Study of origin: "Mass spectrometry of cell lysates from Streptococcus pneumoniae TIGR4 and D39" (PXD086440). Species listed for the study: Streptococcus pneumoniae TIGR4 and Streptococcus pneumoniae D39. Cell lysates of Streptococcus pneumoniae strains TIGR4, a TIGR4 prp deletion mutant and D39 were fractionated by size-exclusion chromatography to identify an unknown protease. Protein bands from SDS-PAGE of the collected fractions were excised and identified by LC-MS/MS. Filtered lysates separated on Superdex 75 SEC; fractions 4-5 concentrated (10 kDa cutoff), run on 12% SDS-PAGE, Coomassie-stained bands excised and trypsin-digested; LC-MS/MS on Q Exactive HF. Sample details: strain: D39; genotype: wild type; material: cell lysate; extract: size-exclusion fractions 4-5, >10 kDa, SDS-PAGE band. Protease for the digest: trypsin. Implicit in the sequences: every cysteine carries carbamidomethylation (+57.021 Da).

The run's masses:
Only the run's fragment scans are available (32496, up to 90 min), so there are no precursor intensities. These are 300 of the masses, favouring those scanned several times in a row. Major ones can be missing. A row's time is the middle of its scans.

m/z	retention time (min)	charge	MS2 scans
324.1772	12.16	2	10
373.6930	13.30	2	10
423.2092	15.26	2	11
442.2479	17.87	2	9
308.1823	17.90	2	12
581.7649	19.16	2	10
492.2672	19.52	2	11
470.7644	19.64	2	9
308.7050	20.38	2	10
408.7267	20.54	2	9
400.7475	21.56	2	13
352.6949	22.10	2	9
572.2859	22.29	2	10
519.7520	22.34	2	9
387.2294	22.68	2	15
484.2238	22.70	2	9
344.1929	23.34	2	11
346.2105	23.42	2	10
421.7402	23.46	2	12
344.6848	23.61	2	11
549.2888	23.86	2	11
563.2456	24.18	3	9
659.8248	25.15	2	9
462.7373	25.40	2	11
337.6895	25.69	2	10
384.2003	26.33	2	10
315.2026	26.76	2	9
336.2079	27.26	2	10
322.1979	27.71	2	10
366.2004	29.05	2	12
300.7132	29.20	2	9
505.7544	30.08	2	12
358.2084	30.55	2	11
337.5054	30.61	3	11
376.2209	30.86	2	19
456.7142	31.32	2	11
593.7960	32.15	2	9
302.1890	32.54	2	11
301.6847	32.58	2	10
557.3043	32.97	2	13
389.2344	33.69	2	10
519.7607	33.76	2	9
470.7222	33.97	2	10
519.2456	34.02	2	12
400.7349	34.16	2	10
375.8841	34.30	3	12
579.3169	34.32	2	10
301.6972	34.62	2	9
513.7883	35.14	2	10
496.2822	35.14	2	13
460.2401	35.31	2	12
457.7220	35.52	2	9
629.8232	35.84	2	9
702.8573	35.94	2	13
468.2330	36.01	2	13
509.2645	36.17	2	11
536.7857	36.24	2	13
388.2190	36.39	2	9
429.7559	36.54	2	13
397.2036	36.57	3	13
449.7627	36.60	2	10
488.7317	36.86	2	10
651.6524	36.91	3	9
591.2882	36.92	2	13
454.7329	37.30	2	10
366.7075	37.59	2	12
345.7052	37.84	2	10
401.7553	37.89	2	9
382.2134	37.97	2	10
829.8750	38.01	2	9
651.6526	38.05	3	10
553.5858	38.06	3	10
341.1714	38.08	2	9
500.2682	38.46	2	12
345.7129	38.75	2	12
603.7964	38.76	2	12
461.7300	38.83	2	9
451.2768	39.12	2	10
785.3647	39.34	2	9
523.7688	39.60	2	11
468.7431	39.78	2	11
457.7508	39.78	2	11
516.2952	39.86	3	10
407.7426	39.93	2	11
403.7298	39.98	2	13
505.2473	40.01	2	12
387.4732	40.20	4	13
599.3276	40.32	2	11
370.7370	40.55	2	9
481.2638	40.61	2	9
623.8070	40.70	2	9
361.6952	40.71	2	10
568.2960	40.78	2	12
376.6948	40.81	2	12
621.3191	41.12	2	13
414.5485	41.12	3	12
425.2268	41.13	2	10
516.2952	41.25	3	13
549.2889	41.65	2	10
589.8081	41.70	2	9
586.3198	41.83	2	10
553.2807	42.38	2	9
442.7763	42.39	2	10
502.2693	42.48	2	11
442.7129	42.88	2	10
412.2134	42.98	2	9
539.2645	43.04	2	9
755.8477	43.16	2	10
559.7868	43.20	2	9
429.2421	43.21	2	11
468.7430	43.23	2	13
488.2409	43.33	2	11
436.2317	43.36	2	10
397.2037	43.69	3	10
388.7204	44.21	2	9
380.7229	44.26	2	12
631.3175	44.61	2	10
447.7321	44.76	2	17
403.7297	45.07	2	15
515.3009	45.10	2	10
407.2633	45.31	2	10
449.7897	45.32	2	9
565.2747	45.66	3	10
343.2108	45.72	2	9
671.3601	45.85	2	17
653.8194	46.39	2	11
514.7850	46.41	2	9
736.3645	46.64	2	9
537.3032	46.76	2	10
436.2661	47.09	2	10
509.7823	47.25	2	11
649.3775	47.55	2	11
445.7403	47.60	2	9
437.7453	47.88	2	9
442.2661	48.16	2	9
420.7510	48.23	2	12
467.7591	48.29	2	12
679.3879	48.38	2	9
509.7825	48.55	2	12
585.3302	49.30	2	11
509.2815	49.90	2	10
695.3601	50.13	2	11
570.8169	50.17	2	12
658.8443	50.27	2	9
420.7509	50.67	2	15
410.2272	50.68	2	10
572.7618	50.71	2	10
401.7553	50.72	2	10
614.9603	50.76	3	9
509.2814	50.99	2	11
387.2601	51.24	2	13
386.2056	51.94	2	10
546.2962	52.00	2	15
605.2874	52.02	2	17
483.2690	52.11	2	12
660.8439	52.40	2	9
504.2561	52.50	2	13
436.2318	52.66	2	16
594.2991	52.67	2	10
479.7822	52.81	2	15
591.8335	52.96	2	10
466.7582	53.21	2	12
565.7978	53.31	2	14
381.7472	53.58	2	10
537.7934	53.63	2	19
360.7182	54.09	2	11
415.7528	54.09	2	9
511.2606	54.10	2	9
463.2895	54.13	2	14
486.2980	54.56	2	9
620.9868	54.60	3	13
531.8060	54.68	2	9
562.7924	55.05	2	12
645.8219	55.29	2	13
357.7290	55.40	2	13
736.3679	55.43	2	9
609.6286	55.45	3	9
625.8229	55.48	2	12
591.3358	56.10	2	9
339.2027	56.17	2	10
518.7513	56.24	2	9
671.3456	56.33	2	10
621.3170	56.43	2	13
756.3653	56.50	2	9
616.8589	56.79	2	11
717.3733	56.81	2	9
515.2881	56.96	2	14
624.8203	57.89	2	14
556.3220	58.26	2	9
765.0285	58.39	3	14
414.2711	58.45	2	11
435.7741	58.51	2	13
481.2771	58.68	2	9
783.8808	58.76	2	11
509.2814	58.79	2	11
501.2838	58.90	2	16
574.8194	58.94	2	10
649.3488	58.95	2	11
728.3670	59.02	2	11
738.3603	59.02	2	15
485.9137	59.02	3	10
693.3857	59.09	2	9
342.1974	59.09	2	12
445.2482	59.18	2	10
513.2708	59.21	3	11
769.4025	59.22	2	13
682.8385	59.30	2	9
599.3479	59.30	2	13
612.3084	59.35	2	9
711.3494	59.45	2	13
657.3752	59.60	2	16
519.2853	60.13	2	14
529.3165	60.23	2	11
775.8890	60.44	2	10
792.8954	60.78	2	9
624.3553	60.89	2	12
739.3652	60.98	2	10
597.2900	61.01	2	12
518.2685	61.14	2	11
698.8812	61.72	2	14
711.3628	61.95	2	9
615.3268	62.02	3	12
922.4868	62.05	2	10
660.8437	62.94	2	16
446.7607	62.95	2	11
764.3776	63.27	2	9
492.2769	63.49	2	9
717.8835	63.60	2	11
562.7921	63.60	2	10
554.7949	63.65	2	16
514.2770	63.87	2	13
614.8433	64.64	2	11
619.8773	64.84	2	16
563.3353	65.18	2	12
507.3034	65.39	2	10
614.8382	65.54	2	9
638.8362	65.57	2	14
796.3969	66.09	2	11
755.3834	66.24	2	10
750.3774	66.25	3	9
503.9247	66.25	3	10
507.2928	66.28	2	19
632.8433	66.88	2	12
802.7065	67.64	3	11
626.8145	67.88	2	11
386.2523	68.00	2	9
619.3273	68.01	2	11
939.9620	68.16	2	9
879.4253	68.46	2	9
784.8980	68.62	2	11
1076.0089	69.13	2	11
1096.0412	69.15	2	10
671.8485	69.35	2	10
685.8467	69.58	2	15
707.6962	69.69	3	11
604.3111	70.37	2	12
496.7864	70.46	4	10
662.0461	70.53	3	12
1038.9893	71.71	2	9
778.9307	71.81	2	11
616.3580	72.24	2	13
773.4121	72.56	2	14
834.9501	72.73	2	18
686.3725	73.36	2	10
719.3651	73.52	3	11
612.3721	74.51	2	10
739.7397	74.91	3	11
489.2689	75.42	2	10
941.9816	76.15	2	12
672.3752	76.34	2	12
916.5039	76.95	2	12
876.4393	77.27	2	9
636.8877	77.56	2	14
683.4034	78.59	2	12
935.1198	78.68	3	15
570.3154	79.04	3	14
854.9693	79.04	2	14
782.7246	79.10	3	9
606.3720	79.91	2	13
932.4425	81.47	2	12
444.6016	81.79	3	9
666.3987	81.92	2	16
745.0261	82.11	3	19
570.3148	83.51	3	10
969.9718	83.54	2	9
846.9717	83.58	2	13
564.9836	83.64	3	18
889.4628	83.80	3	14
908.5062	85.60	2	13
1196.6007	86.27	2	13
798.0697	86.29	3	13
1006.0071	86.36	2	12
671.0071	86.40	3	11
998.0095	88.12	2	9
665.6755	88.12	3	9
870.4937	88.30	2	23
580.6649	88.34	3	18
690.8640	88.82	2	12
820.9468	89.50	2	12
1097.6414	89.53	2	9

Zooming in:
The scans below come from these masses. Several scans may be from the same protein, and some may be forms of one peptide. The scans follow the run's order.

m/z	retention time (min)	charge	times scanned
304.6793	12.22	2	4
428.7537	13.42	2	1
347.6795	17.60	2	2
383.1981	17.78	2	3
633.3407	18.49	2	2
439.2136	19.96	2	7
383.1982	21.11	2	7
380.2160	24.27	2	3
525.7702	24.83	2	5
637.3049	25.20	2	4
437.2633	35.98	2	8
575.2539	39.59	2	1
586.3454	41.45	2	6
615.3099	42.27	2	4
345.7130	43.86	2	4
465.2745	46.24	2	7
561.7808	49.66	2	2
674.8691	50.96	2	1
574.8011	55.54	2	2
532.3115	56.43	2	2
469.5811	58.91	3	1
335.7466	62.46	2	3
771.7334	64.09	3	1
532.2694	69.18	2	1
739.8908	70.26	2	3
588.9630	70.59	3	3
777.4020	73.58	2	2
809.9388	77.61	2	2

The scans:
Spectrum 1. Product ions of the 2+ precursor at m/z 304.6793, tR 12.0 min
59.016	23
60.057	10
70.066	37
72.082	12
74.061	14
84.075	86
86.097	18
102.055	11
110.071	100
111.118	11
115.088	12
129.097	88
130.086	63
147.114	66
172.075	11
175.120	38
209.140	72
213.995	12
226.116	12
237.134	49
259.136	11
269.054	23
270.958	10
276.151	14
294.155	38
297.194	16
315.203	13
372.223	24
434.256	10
Ions assigned: no ion series assigned
Potential peptides: not identified

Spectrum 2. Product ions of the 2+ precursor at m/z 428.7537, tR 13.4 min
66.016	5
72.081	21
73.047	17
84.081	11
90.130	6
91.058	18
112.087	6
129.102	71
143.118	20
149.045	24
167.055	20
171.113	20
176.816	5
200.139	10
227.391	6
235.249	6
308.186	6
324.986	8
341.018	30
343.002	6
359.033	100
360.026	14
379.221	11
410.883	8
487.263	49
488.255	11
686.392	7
Ions assigned: y(4) 487.263; y(5)++ +K 308.186; y(6) +A 686.392; y(7)++ +A 379.221; b(2) +VA 171.113; a(2) 143.118; immonium V 72.081; immonium K-NH3 84.081; immonium R-NH3 112.087
Potential peptides:
  VAAKPQSR | near certain, 98%

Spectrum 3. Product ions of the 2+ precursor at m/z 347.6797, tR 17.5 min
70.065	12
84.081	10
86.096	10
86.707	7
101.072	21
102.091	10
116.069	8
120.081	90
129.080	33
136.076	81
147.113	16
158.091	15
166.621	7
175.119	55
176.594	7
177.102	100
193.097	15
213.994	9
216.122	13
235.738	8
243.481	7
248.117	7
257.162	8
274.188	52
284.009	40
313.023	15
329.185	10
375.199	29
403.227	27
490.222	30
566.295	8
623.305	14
Ions assigned: no ion series assigned
Potential peptides: no confident match

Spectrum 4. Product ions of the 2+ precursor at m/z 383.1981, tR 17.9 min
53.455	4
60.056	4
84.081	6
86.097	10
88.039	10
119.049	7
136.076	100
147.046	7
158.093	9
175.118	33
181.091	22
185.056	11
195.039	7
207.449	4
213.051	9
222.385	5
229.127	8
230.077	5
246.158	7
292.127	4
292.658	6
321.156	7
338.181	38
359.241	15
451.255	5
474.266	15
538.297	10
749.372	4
Ions assigned: y(1) +R 175.118; y(3) +AL 359.241; y(4) +D 474.266; b(3) +YGA 292.127; y(1)-NH3 158.093; y(4)-NH3++ 229.127; y(6)-H2O++ 292.658; immonium L/I 86.097; immonium D 88.039; immonium Y 136.076
Potential peptides:
  YGADALR | toss-up, 50%
  FGSDLAR | long shot, 5%
The evidence is split between these peptides.

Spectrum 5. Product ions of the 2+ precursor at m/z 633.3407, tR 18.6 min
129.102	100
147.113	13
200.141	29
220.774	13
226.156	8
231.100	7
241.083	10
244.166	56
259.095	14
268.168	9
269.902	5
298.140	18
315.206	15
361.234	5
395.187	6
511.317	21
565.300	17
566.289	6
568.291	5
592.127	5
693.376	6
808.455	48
Ions assigned: y(1) +K 147.113; y(2) +P 244.166; y(3) +A 315.206; y(5) +PV 511.317; y(8) +PAE 808.455; b(2) +EE 259.095; y(1)-H2O 129.102; y(2)-H2O 226.156; b(2)-H2O 241.083; a(2) 231.100; AK internal 200.141; PVA internal 268.168; PAE internal 298.140; PAEPVA internal 565.300
Potential peptides:
  EEAKPAEPVAPK | near certain, 99%

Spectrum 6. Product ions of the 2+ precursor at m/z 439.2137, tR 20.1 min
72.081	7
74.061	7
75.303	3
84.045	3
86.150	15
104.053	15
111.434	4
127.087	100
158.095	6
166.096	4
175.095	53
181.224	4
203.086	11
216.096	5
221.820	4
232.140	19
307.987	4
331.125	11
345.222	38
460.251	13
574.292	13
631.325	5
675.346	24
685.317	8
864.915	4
Ions assigned: y(2) +GR 232.140; y(3) +L 345.222; y(4) +D 460.251; y(5) +N 574.292; y(6) +T 675.346; b(2) +AM 203.086; y(1)-NH3 158.095; TND internal 331.125; immonium T 74.061; immonium M 104.053
Potential peptides:
  AMTNDLGR | near certain, 99%

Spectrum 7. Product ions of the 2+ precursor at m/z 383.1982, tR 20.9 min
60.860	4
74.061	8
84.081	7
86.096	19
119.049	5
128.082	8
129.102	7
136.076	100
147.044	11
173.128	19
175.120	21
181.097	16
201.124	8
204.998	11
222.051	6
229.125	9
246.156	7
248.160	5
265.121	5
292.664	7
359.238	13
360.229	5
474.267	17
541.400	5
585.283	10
Ions assigned: y(1) +R 175.120; y(2) +A 246.156; y(3) +L 359.238; y(4) +D 474.267; y(2)-NH3 229.125; immonium L/I 86.096
Potential peptides:
  FGSDLAR | likely, 80%

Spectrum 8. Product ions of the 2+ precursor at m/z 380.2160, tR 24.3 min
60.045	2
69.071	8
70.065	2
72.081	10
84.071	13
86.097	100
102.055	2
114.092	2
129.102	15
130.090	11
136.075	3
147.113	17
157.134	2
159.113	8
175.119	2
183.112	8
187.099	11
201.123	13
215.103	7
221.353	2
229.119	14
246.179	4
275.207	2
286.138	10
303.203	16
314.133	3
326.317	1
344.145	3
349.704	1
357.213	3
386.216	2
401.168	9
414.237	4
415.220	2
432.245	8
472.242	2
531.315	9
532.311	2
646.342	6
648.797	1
Ions assigned: y(1) +K 147.113; y(2) +V 246.179; y(3) +G 303.203; y(4) +E 432.245; y(5) +V 531.315; y(6) +D 646.342; b(2) +ID 229.119; y(1)-H2O 129.102; y(4)-H2O 414.237; y(4)-NH3 415.220; a(2) 201.123; DV internal 215.103; VEG internal 286.138; DVE internal 344.145; DVEG internal 401.168; immonium V 72.081; immonium L/I 86.097; immonium E 102.055
Potential peptides:
  IDVEGVK | near certain, 99%

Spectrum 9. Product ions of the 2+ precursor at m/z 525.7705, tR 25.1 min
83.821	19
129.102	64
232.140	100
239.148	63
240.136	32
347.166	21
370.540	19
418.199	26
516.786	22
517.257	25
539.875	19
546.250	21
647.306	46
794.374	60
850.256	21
Ions assigned: y(2) +GR 232.140; y(3) +D 347.166; y(4) +A 418.199; y(6) +TQ 647.306; y(7) +F 794.374; b(2)-H2O 239.148; b(2)-NH3 240.136; p-NH3++ 517.257
Potential peptides:
  QKFTQADGR | near certain, 99%

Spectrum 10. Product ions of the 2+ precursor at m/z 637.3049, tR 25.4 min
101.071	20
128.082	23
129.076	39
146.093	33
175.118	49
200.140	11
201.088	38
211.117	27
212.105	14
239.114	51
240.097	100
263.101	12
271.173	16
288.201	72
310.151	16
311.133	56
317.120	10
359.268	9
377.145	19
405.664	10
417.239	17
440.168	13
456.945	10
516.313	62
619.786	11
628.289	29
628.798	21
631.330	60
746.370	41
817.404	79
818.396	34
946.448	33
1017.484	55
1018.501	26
Ions assigned: y(1) +R 175.118; y(2) +I 288.201; y(3) +E 417.239; y(4) +V 516.313; y(6) +DD 746.370; y(7) +A 817.404; y(8) +E 946.448; y(9) +A 1017.484; y(2)-NH3 271.173; b(2)-H2O 239.114; b(2)-NH3 240.097; b(3)-H2O 310.151; b(3)-NH3 311.133; a(1) 101.071; p-H2O++ 628.289; p-NH3++ 628.798; AE internal 201.088
Potential peptides:
  QQAEADDVEIR | near certain, 99%

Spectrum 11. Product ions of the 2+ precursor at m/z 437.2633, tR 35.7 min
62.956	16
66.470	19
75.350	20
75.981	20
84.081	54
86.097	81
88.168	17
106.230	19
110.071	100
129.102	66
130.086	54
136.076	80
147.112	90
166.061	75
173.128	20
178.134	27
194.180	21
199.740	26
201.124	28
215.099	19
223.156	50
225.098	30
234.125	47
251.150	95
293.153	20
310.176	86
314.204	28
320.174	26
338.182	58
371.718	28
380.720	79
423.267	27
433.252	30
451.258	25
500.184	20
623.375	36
Ions assigned: y(1) +K 147.112; y(2) +Y 310.176; y(5) +SII 623.375; y(6)++ +H 380.720; b(2) +LH 251.150; b(3) +S 338.182; y(1)-H2O 129.102; y(1)-NH3 130.086; y(2)-NH3 293.153; y(6)-H2O++ 371.718; b(3)-H2O 320.174; b(4)-H2O 433.252; a(2) 223.156; SI-CO internal 173.128; SI internal 201.124; HS internal 225.098; immonium K-NH3 84.081; immonium L/I 86.097; immonium H 110.071; immonium Y 136.076
Potential peptides:
  LHSIIYK | near certain, 99%

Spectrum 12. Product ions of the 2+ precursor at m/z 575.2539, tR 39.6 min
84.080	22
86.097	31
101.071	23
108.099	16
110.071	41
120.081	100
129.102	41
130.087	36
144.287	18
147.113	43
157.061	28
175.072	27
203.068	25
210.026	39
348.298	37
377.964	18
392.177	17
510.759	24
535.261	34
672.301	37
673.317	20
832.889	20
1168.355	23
Ions assigned: y(1) +K 147.113; y(4) +DCL 535.261; y(5) +H 672.301; b(2) +SD 203.068; y(1)-H2O 129.102; y(1)-NH3 130.087; y(6)-NH3++ 392.177; a(2) 175.072; immonium K-NH3 84.080; immonium L/I 86.097; immonium Q 101.071; immonium H 110.071; immonium F 120.081
Potential peptides:
  SDFQHDCLK | near certain, 98%

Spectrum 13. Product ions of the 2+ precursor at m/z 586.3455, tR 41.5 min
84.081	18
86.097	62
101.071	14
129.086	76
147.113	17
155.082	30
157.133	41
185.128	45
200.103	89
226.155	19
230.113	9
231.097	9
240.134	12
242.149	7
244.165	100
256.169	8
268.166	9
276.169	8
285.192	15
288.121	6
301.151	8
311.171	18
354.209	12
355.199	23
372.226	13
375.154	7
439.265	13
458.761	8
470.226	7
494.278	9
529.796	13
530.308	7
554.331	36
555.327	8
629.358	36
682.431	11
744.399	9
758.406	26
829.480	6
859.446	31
Ions assigned: y(1) +K 147.113; y(2) +P 244.165; y(6) 554.331; y(7) +K 682.431; y(8) +F 829.480; y(9)++ +S 458.761; y(10)++ +A 494.278; y(11)++ +A 529.796; b(2) +IA 185.128; b(3) +A 256.169; y(2)-H2O 226.155; a(2) 157.133; AAS internal 230.113; PAA internal 240.134; PAAA internal 311.171; immonium K-NH3 84.081; immonium L/I 86.097
Potential peptides:
  IAASFKPAAAPK | near certain, 99%
Probable co-eluting peptide: GAALTEGSIQPK [z=2] - b(3) 200.103; y(3) 372.226; y(6) 629.358; y(7) 758.406; y(8) 859.446

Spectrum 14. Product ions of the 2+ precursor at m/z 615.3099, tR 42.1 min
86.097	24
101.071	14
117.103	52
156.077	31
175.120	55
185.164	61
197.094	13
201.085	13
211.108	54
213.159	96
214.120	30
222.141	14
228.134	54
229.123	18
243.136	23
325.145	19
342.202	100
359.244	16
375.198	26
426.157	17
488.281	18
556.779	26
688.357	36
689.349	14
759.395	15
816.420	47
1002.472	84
Ions assigned: y(1) +R 175.120; y(3) +IA 359.244; y(4) +E 488.281; y(6) +AE 688.357; y(7) +A 759.395; y(8) +G 816.420; y(10) +GE 1002.472; b(2) +VQ 228.134; y(11)-H2O++ 556.779; b(2)-NH3 211.108; AE internal 201.085; immonium L/I 86.097; immonium Q 101.071
Potential peptides:
  VQGEGAAEEIAR | near certain, 99%

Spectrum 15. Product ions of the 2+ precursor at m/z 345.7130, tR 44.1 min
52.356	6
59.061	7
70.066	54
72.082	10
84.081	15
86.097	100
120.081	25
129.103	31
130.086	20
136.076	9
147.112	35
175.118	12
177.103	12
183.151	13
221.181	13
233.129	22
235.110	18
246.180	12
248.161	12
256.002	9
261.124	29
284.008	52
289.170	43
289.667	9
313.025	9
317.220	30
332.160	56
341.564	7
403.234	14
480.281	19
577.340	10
Ions assigned: no ion series assigned
Potential peptides: none found

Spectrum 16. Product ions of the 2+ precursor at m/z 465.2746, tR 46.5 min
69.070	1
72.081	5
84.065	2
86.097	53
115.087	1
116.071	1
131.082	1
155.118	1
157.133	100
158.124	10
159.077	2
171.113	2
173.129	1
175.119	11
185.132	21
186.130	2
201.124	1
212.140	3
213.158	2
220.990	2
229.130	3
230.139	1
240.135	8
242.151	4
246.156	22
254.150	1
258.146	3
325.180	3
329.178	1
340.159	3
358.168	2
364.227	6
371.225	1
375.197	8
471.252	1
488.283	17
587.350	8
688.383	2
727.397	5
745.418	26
Ions assigned: y(1) +R 175.119; y(2) +A 246.156; y(3) +E 375.197; y(4) +I 488.283; y(5) +V 587.350; y(7) +GT 745.418; b(2) +AI 185.132; b(3) +G 242.151; y(2)-NH3 229.130; y(3)-NH3 358.168; y(4)-NH3 471.252; a(2) 157.133; GT-CO internal 131.082; GT internal 159.077; IG internal 171.113; TV-CO internal 173.129; TV internal 201.124; VI internal 213.158; GTV-H2O internal 240.135; GTV internal 258.146; immonium V 72.081; immonium L/I 86.097
Potential peptides:
  AIGTVIEAR | near certain, 99%

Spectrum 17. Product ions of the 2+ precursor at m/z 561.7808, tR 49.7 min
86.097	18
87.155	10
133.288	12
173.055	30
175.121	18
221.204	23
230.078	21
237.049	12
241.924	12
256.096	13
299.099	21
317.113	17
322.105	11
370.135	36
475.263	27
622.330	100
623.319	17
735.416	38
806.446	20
Ions assigned: y(1) +R 175.121; y(4) +AQT 475.263; y(5) +F 622.330; y(6) +I 735.416; y(7) +A 806.446; b(2) +DG 173.055; b(3) +G 230.078; b(4) +S 317.113; b(4)-H2O 299.099; b(5)-H2O 370.135; immonium L/I 86.097
Potential peptides:
  DGGSAIFAQTR | near certain, 99%

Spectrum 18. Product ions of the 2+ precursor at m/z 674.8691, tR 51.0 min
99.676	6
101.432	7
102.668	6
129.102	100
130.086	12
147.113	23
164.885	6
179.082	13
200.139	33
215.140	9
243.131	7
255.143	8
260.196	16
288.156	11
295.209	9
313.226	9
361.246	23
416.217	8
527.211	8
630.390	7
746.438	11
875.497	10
Ions assigned: y(1) +K 147.113; b(2) +KA 200.139; b(3) +L 313.226; y(1)-H2O 129.102; y(1)-NH3 130.086; y(4)-NH3 527.211; b(3)-H2O 295.209
Potential peptides:
  KALLEHLYSM[+15.9949]K | likely, 70%

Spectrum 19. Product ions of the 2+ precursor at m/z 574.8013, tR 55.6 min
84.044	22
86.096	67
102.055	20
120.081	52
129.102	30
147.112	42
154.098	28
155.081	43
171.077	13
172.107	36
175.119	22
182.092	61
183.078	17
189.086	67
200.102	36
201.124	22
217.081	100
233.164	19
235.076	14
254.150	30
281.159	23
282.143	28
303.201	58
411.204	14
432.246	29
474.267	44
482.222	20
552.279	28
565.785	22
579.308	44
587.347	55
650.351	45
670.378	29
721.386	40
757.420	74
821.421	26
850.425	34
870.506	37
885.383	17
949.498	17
Ions assigned: y(1) +K 147.112; y(3) +GV 303.201; y(4) +E 432.246; y(5) +F 579.308; y(6) +A 650.351; y(7) +A 721.386; y(8) +E 850.425; y(9) +V 949.498; b(2) +QA 200.102; y(1)-H2O 129.102; b(2)-H2O 182.092; b(2)-NH3 183.078; b(3)-H2O 281.159; b(3)-NH3 282.143; b(5)-NH3 482.222; b(6)-H2O 552.279; a(2) 172.107; p-H2O++ 565.785; immonium E-H2O 84.044; immonium E 102.055; immonium F 120.081
Potential peptides:
  QAVEAAFEGVK | near certain, 99%

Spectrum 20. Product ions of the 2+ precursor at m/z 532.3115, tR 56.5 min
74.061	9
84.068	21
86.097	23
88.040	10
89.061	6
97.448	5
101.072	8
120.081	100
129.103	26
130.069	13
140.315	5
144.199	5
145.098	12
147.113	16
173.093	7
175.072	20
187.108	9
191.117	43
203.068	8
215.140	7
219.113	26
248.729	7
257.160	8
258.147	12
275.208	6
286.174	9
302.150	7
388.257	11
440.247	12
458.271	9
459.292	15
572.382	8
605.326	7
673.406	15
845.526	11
Ions assigned: y(1) +K 147.113; y(3) +IQ 388.257; y(4) +A 459.292; y(5) +L 572.382; b(2) +FA 219.113; b(6) 605.326; y(1)-H2O 129.103; y(2)-H2O 257.160; y(2)-NH3 258.147; b(3)-H2O 302.150; a(2) 191.117; AT-CO internal 145.098; AT internal 173.093; TL internal 215.140; immonium T 74.061; immonium L/I 86.097; immonium Q 101.072; immonium F 120.081
Potential peptides:
  FATATLAIQK | very likely, 90%

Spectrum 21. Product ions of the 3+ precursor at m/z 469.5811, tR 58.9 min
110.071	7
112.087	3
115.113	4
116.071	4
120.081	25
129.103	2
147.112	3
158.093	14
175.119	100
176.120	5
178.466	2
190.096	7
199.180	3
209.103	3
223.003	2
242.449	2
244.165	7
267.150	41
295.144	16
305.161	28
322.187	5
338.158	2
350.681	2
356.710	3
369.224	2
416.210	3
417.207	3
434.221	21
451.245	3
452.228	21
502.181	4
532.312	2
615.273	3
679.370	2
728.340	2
Ions assigned: no ion series assigned
Potential peptides: none found

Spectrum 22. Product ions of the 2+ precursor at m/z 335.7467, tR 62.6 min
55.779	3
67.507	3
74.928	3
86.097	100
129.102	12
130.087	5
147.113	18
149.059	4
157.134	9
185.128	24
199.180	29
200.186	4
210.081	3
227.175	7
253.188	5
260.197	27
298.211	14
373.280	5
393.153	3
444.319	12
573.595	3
Ions assigned: no ion series assigned
Potential peptides: unidentified

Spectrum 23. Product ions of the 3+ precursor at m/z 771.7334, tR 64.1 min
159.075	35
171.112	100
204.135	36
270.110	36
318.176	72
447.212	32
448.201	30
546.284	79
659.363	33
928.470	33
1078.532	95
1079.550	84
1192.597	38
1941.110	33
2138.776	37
Ions assigned: y(2) +GK 204.135; y(3) +N 318.176; y(4) +E 447.212; y(5) +V 546.284; y(6) +I 659.363; y(10) 1078.532; y(18)++ 928.470; b(2) +VA 171.112; TG internal 159.075
Potential peptides:
  VATGEAGGITQHIGAYQIVENGK | very likely, 90%

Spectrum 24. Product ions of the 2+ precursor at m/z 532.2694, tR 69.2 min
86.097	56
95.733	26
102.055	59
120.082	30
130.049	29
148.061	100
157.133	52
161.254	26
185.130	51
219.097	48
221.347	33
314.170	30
Ions assigned: y(1) +E 148.061; y(2) +A 219.097; b(2) +AI 185.130; b(3) +E 314.170; y(1)-H2O 130.049; a(2) 157.133; immonium L/I 86.097; immonium E 102.055; immonium F 120.082
Potential peptides:
  AIELFAAEAE | very likely, 90%

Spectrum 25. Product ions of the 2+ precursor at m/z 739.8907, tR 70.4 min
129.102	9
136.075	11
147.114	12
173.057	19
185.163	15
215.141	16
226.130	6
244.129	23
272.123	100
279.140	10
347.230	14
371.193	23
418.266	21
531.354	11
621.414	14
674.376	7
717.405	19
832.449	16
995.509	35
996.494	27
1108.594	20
Ions assigned: y(1) +K 147.114; y(3) +SL 347.230; y(4) +A 418.266; y(5) +L 531.354; y(7) +GE 717.405; y(8) +D 832.449; y(9) +Y 995.509; y(10) +I 1108.594; b(2) +DG 173.057; b(3) +V 272.123; b(4) +V 371.193; y(1)-H2O 129.102; a(3) 244.129; immonium Y 136.075
Potential peptides:
  DGVVIYDGELASLK | near certain, 99%

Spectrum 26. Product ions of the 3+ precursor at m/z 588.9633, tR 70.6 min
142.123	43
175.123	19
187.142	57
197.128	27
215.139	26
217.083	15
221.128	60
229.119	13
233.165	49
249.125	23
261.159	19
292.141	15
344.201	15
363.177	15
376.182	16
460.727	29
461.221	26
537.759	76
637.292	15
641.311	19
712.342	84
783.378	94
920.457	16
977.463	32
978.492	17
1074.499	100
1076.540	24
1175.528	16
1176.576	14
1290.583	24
Ions assigned: y(5) 641.311; y(6) +A 712.342; y(7) +A 783.378; y(8) +H 920.457; y(8)++ 460.727; y(9) +G 977.463; y(10) +P 1074.499; y(10)++ 537.759; y(12) +DT 1290.583; b(2) +IT 215.139; y(12)-NH3++ 637.292; b(2)-H2O 197.128; b(3)-H2O 344.201; a(2) 187.142; DT internal 217.083; TF-CO internal 221.128; LD internal 229.119; FL-CO internal 233.165; TF internal 249.125; FL internal 261.159; PGH internal 292.141; PGHA internal 363.177
Potential peptides:
  ITFLDTPGHAAFTSMR | near certain, 99%

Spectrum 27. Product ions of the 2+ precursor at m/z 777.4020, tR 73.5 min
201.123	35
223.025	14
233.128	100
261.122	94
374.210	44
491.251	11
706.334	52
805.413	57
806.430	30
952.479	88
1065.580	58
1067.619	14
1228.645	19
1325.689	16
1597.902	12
Ions assigned: y(4) 491.251; y(6) +TN 706.334; y(7) +V 805.413; y(8) +F 952.479; y(9) +L 1065.580; y(10) +Y 1228.645; y(11) +P 1325.689; a(2) 201.123; PY-CO internal 233.128; PY internal 261.122
Potential peptides:
  DIPYLFVTNNTTR | near certain, 99%

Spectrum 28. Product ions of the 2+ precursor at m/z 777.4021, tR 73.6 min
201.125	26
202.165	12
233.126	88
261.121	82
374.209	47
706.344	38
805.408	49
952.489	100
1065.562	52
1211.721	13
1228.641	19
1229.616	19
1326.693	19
The same precursor as scan 27 and at about the same time. Shared peaks include that scan's y(6), y(7), y(8), y(9) and y(10).
Ions assigned: y(6) 706.344; y(7) +V 805.408; y(8) +F 952.489; y(9) +L 1065.562; y(10) +Y 1228.641; a(2) 201.125; PY-CO internal 233.126; PY internal 261.121; IPY internal 374.209
Potential peptides:
  DIPYLFVTNNTTR | very likely, 90%

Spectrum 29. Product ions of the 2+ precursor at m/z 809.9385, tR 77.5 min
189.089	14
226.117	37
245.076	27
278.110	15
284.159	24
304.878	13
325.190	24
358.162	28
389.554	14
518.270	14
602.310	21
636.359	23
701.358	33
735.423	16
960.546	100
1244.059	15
Ions assigned: y(8) 960.546; b(2) +TS 189.089; b(3)-H2O 284.159; PQV internal 325.190; LDE internal 358.162; PQVYNV internal 701.358
Potential peptides:
  TSLDELPQVYNVLK | toss-up, 60%

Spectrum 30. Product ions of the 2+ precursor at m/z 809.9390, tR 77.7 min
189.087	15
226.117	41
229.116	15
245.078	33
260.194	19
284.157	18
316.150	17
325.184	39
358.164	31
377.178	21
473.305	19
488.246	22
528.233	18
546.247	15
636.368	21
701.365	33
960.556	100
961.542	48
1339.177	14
Ions assigned: y(2) +LK 260.194; y(4) +NV 473.305; y(5) +Y 636.368; y(8) +PQV 960.556; b(2) +TS 189.087; b(5) +LDE 546.247; b(3)-H2O 284.157; b(5)-H2O 528.233; PQ internal 226.117; LD internal 229.116; DE internal 245.078; SLD internal 316.150; PQV internal 325.184; PQVY internal 488.246; PQVYNV internal 701.365
Potential peptides:
  TSLDELPQVYNVLK | very likely, 90%

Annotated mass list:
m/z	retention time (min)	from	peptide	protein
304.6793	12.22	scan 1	unlabelled	-
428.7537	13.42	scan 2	VAAKPQSR	infB
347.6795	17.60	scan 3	unlabelled	-
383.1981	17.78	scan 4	YGADALR (uncertain)	valS, if the peptide is right
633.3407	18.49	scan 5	EEAKPAEPVAPK	a variant or close relative of infB
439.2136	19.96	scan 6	AMTNDLGR	infB
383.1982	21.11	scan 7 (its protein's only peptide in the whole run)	FGSDLAR (uncertain)	Class IIb bacteriocin, lactobin A/cerein 7B family (A0AA87C9P7), if the peptide is right (rests on one peptide)
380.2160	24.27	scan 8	IDVEGVK	infB
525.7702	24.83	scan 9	QKFTQADGR	rpmE2
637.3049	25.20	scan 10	QQAEADDVEIR	infB
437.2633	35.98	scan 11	LHSIIYK	infB
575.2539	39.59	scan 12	SDFQHDCLK	cps2E
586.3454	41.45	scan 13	IAASFKPAAAPK	infB
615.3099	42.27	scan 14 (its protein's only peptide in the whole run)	VQGEGAAEEIAR	xseA (rests on one peptide)
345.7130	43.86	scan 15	unlabelled	-
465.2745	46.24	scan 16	AIGTVIEAR	infB
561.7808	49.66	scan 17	DGGSAIFAQTR	cps2E
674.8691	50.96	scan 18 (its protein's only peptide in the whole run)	KALLEHLYSM[+15.9949]K (uncertain)	N-ethylammeline chlorohydrolase (A0A0U0LQL8), if the peptide is right (rests on one peptide)
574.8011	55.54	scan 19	QAVEAAFEGVK	rplW
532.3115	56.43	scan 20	FATATLAIQK	Hydrolase, haloacid dehalogenase-like family protein (A0A0H2ZP43)
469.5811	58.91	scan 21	unlabelled	-
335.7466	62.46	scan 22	unlabelled	-
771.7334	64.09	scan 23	VATGEAGGITQHIGAYQIVENGK	infB
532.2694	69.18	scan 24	AIELFAAEAE	rplW
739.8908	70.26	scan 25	DGVVIYDGELASLK	infB
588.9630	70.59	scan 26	ITFLDTPGHAAFTSMR	infB
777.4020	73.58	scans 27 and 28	DIPYLFVTNNTTR	Hydrolase, haloacid dehalogenase-like family protein (A0A0H2ZP43)
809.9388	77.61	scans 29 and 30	TSLDELPQVYNVLK	cps2E

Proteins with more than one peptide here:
- Scans 2, 5, 6, 8, 10, 11, 13, 16, 23, 25 and 26: 11 peptides of Translation initiation factor IF-2 (infB, Q97S57) or of its close relatives.
- Scans 12, 17 and 30: 3 peptides of Cps2E (cps2E, Q9ZII5). These scans cover residues 169-177, 291-301 and 357-370 of its 455 residues. Scan 29 may belong here too.
- Scans 19 and 24: 2 peptides of Large ribosomal subunit protein uL23 (rplW, Q04MN4). These scans cover residues 40-50 and 89-98 of its 98 residues.
- Scans 20, 27 and 28: 2 peptides of Hydrolase, haloacid dehalogenase-like family protein (SPD_1238, A0A0H2ZP43). These scans cover residues 35-47 and 129-138 of its 257 residues.